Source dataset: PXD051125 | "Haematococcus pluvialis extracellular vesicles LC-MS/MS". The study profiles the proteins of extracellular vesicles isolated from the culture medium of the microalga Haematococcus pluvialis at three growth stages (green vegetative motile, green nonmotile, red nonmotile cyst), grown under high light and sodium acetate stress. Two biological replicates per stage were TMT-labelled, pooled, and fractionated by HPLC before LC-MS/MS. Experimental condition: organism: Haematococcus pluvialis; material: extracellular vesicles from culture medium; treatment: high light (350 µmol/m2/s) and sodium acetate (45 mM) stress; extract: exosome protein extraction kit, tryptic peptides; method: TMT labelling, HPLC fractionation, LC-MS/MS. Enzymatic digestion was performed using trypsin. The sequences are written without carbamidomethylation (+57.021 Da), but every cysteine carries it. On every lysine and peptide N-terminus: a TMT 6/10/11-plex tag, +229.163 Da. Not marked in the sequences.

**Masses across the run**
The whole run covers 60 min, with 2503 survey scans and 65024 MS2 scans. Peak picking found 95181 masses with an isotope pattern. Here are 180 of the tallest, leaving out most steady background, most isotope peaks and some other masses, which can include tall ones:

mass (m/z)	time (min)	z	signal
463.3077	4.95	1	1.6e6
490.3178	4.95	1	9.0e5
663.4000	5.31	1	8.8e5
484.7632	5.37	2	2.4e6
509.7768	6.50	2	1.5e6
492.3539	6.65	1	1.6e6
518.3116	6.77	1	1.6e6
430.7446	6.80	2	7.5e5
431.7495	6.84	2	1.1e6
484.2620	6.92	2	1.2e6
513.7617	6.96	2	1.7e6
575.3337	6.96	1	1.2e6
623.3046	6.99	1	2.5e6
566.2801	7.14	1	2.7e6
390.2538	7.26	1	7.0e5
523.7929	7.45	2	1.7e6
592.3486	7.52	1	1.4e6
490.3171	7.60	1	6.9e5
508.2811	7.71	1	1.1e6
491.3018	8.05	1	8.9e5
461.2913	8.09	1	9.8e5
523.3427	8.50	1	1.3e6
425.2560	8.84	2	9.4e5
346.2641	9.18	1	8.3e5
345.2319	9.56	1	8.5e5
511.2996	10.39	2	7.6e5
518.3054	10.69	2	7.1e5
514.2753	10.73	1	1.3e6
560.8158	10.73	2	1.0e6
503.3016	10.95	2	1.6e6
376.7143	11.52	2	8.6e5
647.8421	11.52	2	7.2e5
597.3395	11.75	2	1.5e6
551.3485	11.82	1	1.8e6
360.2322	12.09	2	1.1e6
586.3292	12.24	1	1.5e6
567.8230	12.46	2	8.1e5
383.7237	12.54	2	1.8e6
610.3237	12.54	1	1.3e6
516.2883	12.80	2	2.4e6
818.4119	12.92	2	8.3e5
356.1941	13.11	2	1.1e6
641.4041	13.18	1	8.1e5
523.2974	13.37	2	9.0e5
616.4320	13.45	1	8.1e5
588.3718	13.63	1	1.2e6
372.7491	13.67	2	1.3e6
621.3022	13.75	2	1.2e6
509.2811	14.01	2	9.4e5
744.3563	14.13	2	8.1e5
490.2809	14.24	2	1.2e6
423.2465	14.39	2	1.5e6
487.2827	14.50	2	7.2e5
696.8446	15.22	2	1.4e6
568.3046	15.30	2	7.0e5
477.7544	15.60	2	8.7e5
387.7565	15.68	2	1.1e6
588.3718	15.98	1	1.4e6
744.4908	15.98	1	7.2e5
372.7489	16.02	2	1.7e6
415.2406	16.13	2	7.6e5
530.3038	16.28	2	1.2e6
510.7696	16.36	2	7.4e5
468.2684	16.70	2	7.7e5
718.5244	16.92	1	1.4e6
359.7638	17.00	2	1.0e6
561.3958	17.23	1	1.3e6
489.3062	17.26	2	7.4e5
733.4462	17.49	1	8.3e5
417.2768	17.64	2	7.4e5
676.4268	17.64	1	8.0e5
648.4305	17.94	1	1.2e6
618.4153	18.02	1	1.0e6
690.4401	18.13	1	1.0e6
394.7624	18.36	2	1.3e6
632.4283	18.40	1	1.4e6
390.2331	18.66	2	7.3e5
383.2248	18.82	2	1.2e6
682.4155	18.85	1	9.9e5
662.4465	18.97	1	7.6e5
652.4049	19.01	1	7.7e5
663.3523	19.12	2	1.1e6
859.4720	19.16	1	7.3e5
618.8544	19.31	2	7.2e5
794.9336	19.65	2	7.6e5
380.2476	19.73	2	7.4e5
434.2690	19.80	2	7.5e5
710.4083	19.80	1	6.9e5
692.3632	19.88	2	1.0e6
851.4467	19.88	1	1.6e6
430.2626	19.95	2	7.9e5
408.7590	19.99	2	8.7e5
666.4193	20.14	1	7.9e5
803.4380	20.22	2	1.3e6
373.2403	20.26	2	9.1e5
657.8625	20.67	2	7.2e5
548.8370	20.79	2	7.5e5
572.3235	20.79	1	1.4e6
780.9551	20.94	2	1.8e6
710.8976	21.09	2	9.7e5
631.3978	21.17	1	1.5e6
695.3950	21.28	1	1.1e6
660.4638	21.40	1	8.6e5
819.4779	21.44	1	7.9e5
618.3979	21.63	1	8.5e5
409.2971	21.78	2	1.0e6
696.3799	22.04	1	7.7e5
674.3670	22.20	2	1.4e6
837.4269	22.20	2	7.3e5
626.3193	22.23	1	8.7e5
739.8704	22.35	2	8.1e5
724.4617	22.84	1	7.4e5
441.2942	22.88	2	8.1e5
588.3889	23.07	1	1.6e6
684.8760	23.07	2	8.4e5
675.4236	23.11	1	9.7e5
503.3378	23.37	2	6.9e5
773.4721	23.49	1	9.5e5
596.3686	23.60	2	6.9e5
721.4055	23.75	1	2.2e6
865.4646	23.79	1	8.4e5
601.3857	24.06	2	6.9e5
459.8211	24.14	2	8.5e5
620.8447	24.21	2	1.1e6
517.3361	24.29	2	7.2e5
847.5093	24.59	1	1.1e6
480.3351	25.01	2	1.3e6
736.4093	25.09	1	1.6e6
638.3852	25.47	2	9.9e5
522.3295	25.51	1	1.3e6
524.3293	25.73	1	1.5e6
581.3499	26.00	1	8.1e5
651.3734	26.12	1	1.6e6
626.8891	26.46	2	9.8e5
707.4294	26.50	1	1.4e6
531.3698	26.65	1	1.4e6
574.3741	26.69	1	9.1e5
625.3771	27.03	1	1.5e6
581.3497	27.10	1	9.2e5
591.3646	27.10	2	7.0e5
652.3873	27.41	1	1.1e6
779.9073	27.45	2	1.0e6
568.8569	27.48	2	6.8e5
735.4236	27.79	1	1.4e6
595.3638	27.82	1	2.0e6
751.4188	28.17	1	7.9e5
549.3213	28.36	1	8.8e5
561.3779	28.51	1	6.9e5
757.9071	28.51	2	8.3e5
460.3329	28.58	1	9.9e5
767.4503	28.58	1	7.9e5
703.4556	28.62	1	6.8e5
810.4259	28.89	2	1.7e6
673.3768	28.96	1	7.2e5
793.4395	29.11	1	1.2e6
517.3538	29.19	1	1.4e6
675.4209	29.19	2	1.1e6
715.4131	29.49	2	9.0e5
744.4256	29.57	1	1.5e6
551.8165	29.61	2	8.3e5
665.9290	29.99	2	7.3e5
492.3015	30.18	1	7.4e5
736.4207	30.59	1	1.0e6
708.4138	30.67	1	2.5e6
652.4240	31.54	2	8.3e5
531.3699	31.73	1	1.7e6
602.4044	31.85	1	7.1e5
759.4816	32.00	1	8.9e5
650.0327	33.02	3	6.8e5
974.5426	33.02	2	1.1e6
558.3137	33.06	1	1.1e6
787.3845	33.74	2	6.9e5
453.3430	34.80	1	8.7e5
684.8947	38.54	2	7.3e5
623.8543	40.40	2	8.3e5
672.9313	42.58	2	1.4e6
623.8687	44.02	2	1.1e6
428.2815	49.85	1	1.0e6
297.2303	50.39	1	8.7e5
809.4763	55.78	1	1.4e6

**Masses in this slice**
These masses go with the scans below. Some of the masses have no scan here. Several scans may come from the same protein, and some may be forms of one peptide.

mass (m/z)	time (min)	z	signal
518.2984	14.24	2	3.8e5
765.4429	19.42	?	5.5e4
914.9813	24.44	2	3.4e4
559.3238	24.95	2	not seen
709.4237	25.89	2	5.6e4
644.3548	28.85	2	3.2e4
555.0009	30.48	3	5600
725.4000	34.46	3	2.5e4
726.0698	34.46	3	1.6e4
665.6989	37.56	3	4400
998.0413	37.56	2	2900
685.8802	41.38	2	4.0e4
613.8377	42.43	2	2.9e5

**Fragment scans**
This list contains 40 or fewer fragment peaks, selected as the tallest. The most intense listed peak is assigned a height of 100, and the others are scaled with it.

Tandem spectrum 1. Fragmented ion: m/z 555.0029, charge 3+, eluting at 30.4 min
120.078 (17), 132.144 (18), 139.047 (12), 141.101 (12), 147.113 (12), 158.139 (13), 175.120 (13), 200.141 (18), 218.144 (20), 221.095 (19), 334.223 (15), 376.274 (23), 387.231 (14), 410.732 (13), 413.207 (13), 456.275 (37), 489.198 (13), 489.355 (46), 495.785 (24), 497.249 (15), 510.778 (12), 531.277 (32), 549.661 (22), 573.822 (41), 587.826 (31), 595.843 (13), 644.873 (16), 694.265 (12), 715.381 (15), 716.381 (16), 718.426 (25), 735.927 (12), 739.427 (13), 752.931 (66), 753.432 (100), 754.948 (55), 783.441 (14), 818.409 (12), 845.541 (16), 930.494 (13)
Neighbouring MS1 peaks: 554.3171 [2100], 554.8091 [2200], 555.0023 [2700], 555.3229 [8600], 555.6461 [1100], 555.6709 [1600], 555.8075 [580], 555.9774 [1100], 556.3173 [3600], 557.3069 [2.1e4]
Best candidate: SRPFTENLIK (very strong)
From: F-ATPase gamma subunit (HaLaN_09492, A0A699YWJ4, Haematococcus lacustris)
Fragment annotation: 376.274: y1 +K | 489.355: y2 +I | 845.541: y5 +ENL | 595.843: y8++ +PFT | 531.277: b7++ | 587.826: b8++ +L | 456.275: b2-NH3 | 930.494: b6-NH3 | 120.078: imm. F

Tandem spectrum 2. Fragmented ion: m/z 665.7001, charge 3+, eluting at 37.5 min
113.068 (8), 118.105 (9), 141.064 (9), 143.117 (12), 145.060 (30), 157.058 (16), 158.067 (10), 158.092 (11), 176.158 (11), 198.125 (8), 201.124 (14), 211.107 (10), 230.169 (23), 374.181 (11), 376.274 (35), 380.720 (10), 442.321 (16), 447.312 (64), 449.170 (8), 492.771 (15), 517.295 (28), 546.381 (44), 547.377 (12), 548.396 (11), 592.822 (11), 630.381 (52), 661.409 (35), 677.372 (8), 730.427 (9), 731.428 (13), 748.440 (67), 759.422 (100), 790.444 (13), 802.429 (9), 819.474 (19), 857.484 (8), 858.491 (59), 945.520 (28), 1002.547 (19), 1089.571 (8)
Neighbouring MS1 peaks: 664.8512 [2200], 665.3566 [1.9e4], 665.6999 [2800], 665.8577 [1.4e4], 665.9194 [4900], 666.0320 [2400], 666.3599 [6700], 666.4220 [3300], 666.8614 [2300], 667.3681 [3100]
Best candidate: TWIEVSGSSASDVAK (very strong)
From: Protein transport protein Sec61 subunit alpha (HaLaN_00031, A0A699Y8F9, Haematococcus lacustris)
Fragment annotation: 376.274: y1 +K | 447.312: y2 +A | 546.381: y3 +V | 661.409: y4 +D | 748.440: y5 +S | 819.474: y6 +A | 517.295: b2 +TW | 630.381: b3 +I | 759.422: b4 +E | 858.491: b5 +V | 945.520: b6 +S | 1002.547: b7 +G | 1089.571: b8 +S | 730.427: y5-H2O | 731.428: a4 | 145.060: SG internal | 230.169: tag ion

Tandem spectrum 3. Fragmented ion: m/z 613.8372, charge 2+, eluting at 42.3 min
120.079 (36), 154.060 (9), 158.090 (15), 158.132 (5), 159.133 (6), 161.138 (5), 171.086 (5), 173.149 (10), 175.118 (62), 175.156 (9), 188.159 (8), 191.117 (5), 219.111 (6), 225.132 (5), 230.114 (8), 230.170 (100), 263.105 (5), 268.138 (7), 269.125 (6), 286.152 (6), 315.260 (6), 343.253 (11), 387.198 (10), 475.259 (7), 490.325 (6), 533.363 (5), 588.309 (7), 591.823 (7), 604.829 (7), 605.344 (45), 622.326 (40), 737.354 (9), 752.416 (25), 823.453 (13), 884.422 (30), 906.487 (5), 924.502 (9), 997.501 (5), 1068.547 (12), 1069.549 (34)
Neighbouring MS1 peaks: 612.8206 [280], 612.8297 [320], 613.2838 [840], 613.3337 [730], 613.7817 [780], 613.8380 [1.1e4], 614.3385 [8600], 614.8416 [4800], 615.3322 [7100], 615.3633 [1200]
Best candidate: IFDFATQR (very strong)
From: Coatomer subunit alpha (HaLaN_19511, A0A699ZLX6, Haematococcus lacustris)
Fragment annotation: 175.118: y1 +R | 475.259: y4 +ATQ | 622.326: y5 +F | 737.354: y6 +D | 884.422: y7 +F | 343.253: b1 +I | 490.325: b2 +F | 605.344: b3 +D | 752.416: b4 +F | 823.453: b5 +A | 924.502: b6 +T | 158.090: y1-NH3 | 286.152: y2-NH3 | 387.198: y3-NH3 | 906.487: b6-H2O | 315.260: a1 | 604.829: p-H2O++ | 191.117: FA-CO internal | 219.111: FA internal | 230.114: TQ internal | 120.079: imm. F | 230.170: tag ion

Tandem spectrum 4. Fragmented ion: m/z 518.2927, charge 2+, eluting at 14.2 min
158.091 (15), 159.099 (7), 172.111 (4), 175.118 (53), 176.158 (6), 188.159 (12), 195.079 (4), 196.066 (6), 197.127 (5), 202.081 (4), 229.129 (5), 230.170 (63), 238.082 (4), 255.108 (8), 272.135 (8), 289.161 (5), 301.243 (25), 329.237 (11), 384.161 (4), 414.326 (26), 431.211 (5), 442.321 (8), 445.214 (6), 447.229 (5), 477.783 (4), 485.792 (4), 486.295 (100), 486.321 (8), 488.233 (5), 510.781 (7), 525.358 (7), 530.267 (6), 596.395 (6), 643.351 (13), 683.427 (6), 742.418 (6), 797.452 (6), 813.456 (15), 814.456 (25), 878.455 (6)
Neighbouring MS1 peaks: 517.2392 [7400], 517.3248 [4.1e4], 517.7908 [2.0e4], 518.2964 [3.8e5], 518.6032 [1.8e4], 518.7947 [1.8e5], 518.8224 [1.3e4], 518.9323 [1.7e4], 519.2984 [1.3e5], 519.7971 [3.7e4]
Best candidate: VIM[+15.9949]ASNR (very strong)
From: Protein transport protein Sec61 subunit alpha (HaLaN_00031, A0A699Y8F9, Haematococcus lacustris)
Fragment annotation: 175.118: y1 +R | 289.161: y2 +N | 447.229: y4 +AS | 329.237: b1 +V | 442.321: b2 +I | 158.091: y1-NH3 | 272.135: y2-NH3 | 530.267: y5-CH4SO | 643.351: y6-CH4SO | 525.358: b3-CH4SO | 596.395: b4-CH4SO | 683.427: b5-CH4SO | 301.243: a1 | 414.326: a2 | 486.295: p-CH4SO++ | 230.170: tag ion

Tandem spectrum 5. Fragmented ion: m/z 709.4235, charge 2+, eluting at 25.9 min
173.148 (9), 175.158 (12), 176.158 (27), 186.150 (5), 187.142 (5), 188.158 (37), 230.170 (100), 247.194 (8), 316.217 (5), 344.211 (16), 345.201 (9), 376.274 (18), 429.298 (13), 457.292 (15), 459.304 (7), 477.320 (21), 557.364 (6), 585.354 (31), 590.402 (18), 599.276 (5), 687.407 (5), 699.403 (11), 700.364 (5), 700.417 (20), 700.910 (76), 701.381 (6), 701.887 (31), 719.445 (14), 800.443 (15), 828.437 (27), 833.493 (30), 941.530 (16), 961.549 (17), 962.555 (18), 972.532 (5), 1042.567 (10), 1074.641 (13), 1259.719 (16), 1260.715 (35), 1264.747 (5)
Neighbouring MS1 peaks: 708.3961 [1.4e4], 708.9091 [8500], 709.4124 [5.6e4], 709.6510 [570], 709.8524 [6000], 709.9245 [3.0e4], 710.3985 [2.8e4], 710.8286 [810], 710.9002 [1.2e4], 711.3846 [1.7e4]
Best candidate: NLQNEITK (very strong)
From: Coatomer subunit alpha (HaLaN_19511, A0A699ZLX6, Haematococcus lacustris)
Fragment annotation: 376.274: y1 +K | 477.320: y2 +T | 590.402: y3 +I | 719.445: y4 +E | 833.493: y5 +N | 961.549: y6 +Q | 1074.641: y7 +L | 344.211: b1 +N | 457.292: b2 +L | 585.354: b3 +Q | 699.403: b4 +N | 828.437: b5 +E | 941.530: b6 +I | 1042.567: b7 +T | 316.217: a1 | 429.298: a2 | 557.364: a3 | 800.443: a5 | 700.417: p-H2O++ | 700.910: p-NH3++ | 230.170: tag ion | 962.555: y6 isotope

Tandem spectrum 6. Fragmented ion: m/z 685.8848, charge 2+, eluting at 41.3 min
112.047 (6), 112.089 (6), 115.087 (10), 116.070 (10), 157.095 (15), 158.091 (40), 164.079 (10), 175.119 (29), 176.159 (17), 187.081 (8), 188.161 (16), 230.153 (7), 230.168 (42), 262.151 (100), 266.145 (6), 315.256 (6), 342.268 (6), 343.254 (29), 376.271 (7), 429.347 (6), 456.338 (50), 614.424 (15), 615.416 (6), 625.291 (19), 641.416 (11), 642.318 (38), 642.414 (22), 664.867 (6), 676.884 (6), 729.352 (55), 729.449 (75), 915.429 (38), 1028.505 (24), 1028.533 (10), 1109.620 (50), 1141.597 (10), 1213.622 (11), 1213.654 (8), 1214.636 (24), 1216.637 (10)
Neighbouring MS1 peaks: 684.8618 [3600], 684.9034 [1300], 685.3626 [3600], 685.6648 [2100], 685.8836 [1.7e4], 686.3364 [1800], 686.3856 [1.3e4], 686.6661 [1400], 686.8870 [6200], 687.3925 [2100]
Best candidate: LLWSPPADSR (very strong)
From: Uncharacterized protein (HaLaN_21509, A0A699ZPG2, Haematococcus lacustris)
Fragment annotation: 175.119: y1 +R | 262.151: y2 +S | 642.318: y6 | 729.352: y7 +S | 915.429: y8 +W | 1028.505: y9 +L | 343.254: b1 +L | 456.338: b2 +L | 642.414: b3 +W | 729.449: b4 +S | 1109.620: b8 | 158.091: y1-NH3 | 625.291: y6-NH3 | 315.256: a1 | 614.424: a3 | 676.884: p-H2O++ | 230.168: tag ion

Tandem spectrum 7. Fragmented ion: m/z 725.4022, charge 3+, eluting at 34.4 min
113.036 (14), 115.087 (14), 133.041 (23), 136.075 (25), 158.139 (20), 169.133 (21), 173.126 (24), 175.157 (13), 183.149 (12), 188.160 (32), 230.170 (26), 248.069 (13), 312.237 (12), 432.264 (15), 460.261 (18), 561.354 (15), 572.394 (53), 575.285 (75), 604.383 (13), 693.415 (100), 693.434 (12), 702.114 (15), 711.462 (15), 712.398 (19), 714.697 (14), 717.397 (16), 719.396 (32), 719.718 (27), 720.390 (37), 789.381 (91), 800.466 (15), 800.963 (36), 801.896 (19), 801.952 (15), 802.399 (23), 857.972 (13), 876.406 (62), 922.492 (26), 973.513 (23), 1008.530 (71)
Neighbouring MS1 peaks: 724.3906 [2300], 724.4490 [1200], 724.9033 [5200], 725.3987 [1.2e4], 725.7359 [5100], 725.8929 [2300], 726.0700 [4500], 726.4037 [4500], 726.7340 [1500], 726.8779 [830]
Best candidate: TEDVDSPLCSIRPVK (strong)
From: F-ATPase gamma subunit (HaLaN_09492, A0A699YWJ4, Haematococcus lacustris)
Fragment annotation: 572.394: y3 +PVK | 693.415: y10++ | 800.466: y12++ +VD | 857.972: y13++ +D | 922.492: y14++ +E | 460.261: b2 +TE | 575.285: b3 +D | 789.381: b5 +VD | 876.406: b6 +S | 801.896: b12++ | 711.462: y4-NH3 | 432.264: a2 | 719.396: p-H2O+++ | 719.718: p-NH3+++ | 248.069: CS internal | 133.041: imm. C(cam) | 230.170: tag ion | 802.399: b12++ isotope

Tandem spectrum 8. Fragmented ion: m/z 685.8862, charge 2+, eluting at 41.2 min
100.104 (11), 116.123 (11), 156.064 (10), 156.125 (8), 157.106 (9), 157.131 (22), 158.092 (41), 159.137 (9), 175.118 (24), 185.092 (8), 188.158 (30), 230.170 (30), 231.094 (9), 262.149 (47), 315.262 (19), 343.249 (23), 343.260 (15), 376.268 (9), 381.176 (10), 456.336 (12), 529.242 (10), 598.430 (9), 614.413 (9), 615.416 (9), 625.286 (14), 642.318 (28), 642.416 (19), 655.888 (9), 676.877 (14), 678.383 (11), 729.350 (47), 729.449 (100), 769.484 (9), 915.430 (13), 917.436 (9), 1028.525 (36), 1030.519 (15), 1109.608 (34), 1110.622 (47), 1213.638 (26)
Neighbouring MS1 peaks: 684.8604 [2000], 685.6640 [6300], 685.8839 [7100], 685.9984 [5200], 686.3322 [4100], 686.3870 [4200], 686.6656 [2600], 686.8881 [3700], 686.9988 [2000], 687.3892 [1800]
The same precursor as scan 6 and at about the same time. The peaks in common include that scan's b4, b8, y1, y2, y6, y7, y8 and y9.
Best candidate: LLWSPPADSR (very strong)
From: Uncharacterized protein (HaLaN_21509, A0A699ZPG2, Haematococcus lacustris)
Fragment annotation: 175.118: y1 +R | 262.149: y2 +S | 642.318: y6 | 729.350: y7 +S | 915.430: y8 +W | 1028.525: y9 +L | 343.249: b1 +L | 456.336: b2 +L | 642.416: b3 +W | 729.449: b4 +S | 1109.608: b8 | 157.106: y1-H2O | 158.092: y1-NH3 | 625.286: y6-NH3 | 315.262: a1 | 614.413: a3 | 676.877: p-H2O++ | 185.092: SP internal | 381.176: PPAD internal | 230.170: tag ion

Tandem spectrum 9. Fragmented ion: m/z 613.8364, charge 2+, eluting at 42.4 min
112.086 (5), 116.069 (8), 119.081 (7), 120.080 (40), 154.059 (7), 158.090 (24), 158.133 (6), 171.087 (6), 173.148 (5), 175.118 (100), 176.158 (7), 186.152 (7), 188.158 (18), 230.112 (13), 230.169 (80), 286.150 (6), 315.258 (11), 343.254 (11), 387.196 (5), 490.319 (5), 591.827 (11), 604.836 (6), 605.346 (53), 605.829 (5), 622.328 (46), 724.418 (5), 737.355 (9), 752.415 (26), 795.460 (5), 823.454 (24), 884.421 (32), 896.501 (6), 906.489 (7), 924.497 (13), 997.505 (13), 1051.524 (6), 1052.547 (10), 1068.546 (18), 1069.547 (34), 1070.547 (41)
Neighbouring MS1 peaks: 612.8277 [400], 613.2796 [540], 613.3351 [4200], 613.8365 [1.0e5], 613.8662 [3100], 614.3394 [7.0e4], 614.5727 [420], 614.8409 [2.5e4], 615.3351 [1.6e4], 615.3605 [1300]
The same precursor as scan 3 and at about the same time. Recurring here: scan 3's b3, b4, b5, b6, y1, y5, y6 and y7.
Best candidate: IFDFATQR (very strong)
From: Coatomer subunit alpha (HaLaN_19511, A0A699ZLX6, Haematococcus lacustris)
Fragment annotation: 175.118: y1 +R | 622.328: y5 | 737.355: y6 +D | 884.421: y7 +F | 343.254: b1 +I | 490.319: b2 +F | 605.346: b3 +D | 752.415: b4 +F | 823.454: b5 +A | 924.497: b6 +T | 1052.547: b7 +Q | 158.090: y1-NH3 | 286.150: y2-NH3 | 387.196: y3-NH3 | 906.489: b6-H2O | 315.258: a1 | 724.418: a4 | 795.460: a5 | 896.501: a6 | 604.836: p-H2O++ | 230.112: TQ internal | 112.086: imm. R-NH3 | 120.080: imm. F | 230.169: tag ion

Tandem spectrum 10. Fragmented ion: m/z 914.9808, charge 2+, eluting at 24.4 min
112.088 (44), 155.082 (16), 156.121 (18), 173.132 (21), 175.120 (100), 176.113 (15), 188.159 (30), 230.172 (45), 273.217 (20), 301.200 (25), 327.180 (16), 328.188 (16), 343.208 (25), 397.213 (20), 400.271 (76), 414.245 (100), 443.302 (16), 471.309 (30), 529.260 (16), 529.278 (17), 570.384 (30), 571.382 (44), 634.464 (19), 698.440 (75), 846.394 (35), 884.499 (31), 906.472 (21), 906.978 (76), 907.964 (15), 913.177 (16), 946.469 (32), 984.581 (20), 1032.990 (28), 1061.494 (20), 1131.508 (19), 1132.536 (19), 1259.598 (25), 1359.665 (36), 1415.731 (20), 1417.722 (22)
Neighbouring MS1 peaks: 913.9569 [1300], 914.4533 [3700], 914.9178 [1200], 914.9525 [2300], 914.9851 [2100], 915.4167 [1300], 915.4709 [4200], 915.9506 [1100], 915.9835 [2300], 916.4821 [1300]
Best candidate: AVAVQADVTSEDAPAR (very strong)
From: SDR family NAD(P)-dependent oxidoreductase (HaLaN_04765, A0A699YTB0, Haematococcus lacustris)
Fragment annotation: 175.120: y1 +R | 343.208: y3 +PA | 414.245: y4 +A | 529.278: y5 +D | 846.394: y8 +TSE | 1131.508: y11 +ADV | 1259.598: y12 +Q | 400.271: b2 +AV | 471.309: b3 +A | 570.384: b4 +V | 698.440: b5 +Q | 884.499: b7 +AD | 1415.731: b12 | 397.213: y4-NH3 | 273.217: a1 | 906.472: p-NH3++ | 112.088: imm. R-NH3 | 230.172: tag ion

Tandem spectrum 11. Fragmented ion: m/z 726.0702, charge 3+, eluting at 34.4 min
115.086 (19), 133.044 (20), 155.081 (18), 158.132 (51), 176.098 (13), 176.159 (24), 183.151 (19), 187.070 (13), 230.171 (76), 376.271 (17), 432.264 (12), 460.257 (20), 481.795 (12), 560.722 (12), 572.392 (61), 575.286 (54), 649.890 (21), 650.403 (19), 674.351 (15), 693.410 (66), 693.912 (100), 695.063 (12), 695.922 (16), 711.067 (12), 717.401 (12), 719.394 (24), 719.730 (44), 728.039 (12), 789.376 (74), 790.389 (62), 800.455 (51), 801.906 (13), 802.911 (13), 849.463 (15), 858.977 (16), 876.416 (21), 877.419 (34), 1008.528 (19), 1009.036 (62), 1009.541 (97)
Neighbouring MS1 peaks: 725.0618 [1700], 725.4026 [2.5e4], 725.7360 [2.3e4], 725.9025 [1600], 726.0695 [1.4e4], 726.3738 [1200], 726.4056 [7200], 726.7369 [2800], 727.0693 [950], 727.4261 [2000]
Best candidate: TEDVDSPLCSIRPVK with an M+2 precursor (very strong)
From: F-ATPase gamma subunit (HaLaN_09492, A0A699YWJ4, Haematococcus lacustris)
Fragment annotation: 376.271: y1 +K | 572.392: y3 +PV | 649.890: y9++ | 693.410: y10++ +S | 800.455: y12++ +VD | 460.257: b2 +TE | 575.286: b3 +D | 674.351: b4 +V | 789.376: b5 +D | 876.416: b6 +S | 801.906: b12++ | 849.463: y13-NH3++ | 432.264: a2 | 719.394: p-H2O+++ | 719.730: p-NH3+++ | 230.171: tag ion | 693.912: y10++ isotope | 877.419: b6 isotope

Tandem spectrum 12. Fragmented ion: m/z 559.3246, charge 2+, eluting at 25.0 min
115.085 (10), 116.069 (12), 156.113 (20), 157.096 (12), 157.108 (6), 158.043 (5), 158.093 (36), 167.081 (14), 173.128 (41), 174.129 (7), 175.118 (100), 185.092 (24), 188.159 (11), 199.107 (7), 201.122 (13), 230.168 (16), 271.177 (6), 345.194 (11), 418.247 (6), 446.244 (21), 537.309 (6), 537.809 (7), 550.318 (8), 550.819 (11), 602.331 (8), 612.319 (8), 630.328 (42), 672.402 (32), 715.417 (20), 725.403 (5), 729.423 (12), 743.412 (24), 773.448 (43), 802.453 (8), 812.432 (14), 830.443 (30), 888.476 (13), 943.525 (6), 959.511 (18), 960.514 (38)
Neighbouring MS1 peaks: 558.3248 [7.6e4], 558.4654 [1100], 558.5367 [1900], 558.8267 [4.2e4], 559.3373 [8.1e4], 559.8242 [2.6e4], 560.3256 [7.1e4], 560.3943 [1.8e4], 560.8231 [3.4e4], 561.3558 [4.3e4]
Best candidate: DTPSISIR (very strong)
From: Coatomer subunit alpha (HaLaN_19511, A0A699ZLX6, Haematococcus lacustris)
Fragment annotation: 175.118: y1 +R | 672.402: y6 | 773.448: y7 +T | 345.194: b1 +D | 446.244: b2 +T | 630.328: b4 +PS | 743.412: b5 +I | 830.443: b6 +S | 943.525: b7 +I | 157.108: y1-H2O | 158.093: y1-NH3 | 271.177: y2-NH3 | 612.319: b4-H2O | 725.403: b5-H2O | 812.432: b6-H2O | 418.247: a2 | 602.331: a4 | 715.417: a5 | 802.453: a6 | 550.318: p-H2O++ | 157.096: PS-CO internal | 167.081: PS-H2O internal | 173.128: SI-CO internal | 185.092: PS internal | 199.107: TP internal | 201.122: SI internal | 230.168: tag ion | 174.129: SI-CO internal isotope

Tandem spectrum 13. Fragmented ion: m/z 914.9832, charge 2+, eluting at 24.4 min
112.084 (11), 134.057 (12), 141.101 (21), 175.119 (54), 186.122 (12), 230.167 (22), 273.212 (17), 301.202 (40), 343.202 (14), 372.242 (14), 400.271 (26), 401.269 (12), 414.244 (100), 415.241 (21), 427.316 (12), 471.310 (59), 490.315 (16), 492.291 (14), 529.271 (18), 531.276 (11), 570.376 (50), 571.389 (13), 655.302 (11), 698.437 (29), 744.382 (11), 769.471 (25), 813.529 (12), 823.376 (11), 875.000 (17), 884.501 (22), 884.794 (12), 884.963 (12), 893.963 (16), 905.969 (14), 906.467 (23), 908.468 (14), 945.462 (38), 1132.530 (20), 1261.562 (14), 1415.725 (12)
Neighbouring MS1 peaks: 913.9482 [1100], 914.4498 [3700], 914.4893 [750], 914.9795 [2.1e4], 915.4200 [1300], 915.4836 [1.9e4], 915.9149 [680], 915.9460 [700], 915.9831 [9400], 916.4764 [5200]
Same precursor as scan 10 and at about the same time. Recurring here: that scan's b4, b5, b7, b12, y1, y3, y4 and y5.
Best candidate: AVAVQADVTSEDAPAR (very strong)
From: SDR family NAD(P)-dependent oxidoreductase (HaLaN_04765, A0A699YTB0, Haematococcus lacustris)
Fragment annotation: 175.119: y1 +R | 343.202: y3 +PA | 414.244: y4 +A | 529.271: y5 +D | 945.462: y9 | 301.202: b1 +A | 400.271: b2 +V | 471.310: b3 +A | 570.376: b4 +V | 698.437: b5 +Q | 769.471: b6 +A | 884.501: b7 +D | 1415.725: b12 | 273.212: a1 | 905.969: p-H2O++ | 906.467: p-NH3++ | 230.167: tag ion

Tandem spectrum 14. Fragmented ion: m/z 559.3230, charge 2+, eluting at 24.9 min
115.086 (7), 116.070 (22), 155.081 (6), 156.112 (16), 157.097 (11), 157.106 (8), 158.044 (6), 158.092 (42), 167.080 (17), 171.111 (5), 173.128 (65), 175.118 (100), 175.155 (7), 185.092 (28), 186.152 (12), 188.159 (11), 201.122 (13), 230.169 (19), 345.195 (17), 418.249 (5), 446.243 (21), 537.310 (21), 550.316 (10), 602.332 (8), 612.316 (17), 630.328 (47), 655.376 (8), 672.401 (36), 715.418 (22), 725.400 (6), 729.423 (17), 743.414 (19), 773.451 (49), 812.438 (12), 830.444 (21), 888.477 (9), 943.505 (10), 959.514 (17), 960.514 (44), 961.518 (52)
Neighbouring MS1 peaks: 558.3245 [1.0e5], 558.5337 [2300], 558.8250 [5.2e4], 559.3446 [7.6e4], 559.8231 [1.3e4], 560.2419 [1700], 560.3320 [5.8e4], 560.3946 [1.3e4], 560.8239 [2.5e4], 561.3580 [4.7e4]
Same precursor as scan 12 and at about the same time. Recurring here: that scan's b1, b2, b4, b5, b6, y1, y6 and y7.
Best candidate: DTPSISIR (very strong)
From: Coatomer subunit alpha (HaLaN_19511, A0A699ZLX6, Haematococcus lacustris)
Fragment annotation: 175.118: y1 +R | 672.401: y6 | 773.451: y7 +T | 345.195: b1 +D | 446.243: b2 +T | 630.328: b4 +PS | 743.414: b5 +I | 830.444: b6 +S | 157.106: y1-H2O | 158.092: y1-NH3 | 655.376: y6-NH3 | 612.316: b4-H2O | 725.400: b5-H2O | 812.438: b6-H2O | 418.249: a2 | 602.332: a4 | 715.418: a5 | 550.316: p-H2O++ | 157.097: PS-CO internal | 167.080: PS-H2O internal | 173.128: SI-CO internal | 185.092: PS internal | 201.122: SI internal | 230.169: tag ion

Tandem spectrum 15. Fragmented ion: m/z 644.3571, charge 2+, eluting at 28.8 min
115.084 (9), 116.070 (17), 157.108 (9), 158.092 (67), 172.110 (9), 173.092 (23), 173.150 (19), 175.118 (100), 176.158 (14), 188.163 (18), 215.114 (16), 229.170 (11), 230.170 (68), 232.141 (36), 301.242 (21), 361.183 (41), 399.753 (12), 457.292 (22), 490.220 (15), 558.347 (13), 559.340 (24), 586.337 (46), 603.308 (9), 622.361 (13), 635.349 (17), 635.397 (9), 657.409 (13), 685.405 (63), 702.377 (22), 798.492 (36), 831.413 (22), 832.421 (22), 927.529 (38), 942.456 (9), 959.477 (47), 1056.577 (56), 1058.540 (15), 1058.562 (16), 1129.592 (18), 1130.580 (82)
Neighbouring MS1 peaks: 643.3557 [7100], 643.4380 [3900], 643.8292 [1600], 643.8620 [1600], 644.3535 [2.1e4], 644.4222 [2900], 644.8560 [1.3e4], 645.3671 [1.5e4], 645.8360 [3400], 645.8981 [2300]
Best candidate: VQEVLEEGR (very strong)
From: Uncharacterized protein (HaLaN_10823, A0A699YWV0, Haematococcus lacustris)
Fragment annotation: 175.118: y1 +R | 232.141: y2 +G | 361.183: y3 +E | 490.220: y4 +E | 603.308: y5 +L | 702.377: y6 +V | 831.413: y7 +E | 959.477: y8 +Q | 457.292: b2 +VQ | 586.337: b3 +E | 685.405: b4 +V | 798.492: b5 +L | 927.529: b6 +E | 1056.577: b7 +E | 157.108: y1-H2O | 158.092: y1-NH3 | 215.114: y2-NH3 | 942.456: y8-NH3 | 301.242: a1 | 558.347: a3 | 657.409: a4 | 635.349: p-H2O++ | 230.170: tag ion | 832.421: y7 isotope

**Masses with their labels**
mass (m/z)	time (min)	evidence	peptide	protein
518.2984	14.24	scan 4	VIM[+15.9949]ASNR	Protein transport protein Sec61 subunit alpha (A0A699Y8F9)
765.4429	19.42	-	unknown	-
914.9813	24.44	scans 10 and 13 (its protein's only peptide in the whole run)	AVAVQADVTSEDAPAR	SDR family NAD(P)-dependent oxidoreductase (A0A699YTB0) (rests on one peptide)
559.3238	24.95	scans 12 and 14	DTPSISIR	Coatomer subunit alpha (A0A699ZLX6)
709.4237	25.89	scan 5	NLQNEITK	Coatomer subunit alpha (A0A699ZLX6)
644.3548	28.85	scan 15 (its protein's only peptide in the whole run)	VQEVLEEGR	Uncharacterized protein (A0A699YWV0) (rests on one peptide)
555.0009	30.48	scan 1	SRPFTENLIK	F-ATPase gamma subunit (A0A699YWJ4)
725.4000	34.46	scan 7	TEDVDSPLCSIRPVK	F-ATPase gamma subunit (A0A699YWJ4)
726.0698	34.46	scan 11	TEDVDSPLCSIRPVK with an M+2 precursor	F-ATPase gamma subunit (A0A699YWJ4)
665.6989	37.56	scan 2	TWIEVSGSSASDVAK	Protein transport protein Sec61 subunit alpha (A0A699Y8F9)
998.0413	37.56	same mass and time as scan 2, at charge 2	TWIEVSGSSASDVAK	Protein transport protein Sec61 subunit alpha (A0A699Y8F9)
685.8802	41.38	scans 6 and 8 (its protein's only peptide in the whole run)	LLWSPPADSR	Uncharacterized protein (A0A699ZPG2) (rests on one peptide)
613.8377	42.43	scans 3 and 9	IFDFATQR	Coatomer subunit alpha (A0A699ZLX6)

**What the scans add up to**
- Scans 1, 7 and 11: 2 peptides of F-ATPase gamma subunit (HaLaN_09492, A0A699YWJ4, Haematococcus lacustris). These scans cover residues 77-86 and 97-111 of its 360 residues.
- Scans 2 and 4: 2 peptides of Protein transport protein Sec61 subunit alpha (HaLaN_00031, A0A699Y8F9, Haematococcus lacustris). These scans cover residues 68-74 and 378-392 of its 472 residues.
- Scans 3, 5, 9, 12 and 14: 3 peptides of Coatomer subunit alpha (HaLaN_19511, A0A699ZLX6, Haematococcus lacustris). These scans cover residues 259-274 and 356-363 of its 1364 residues.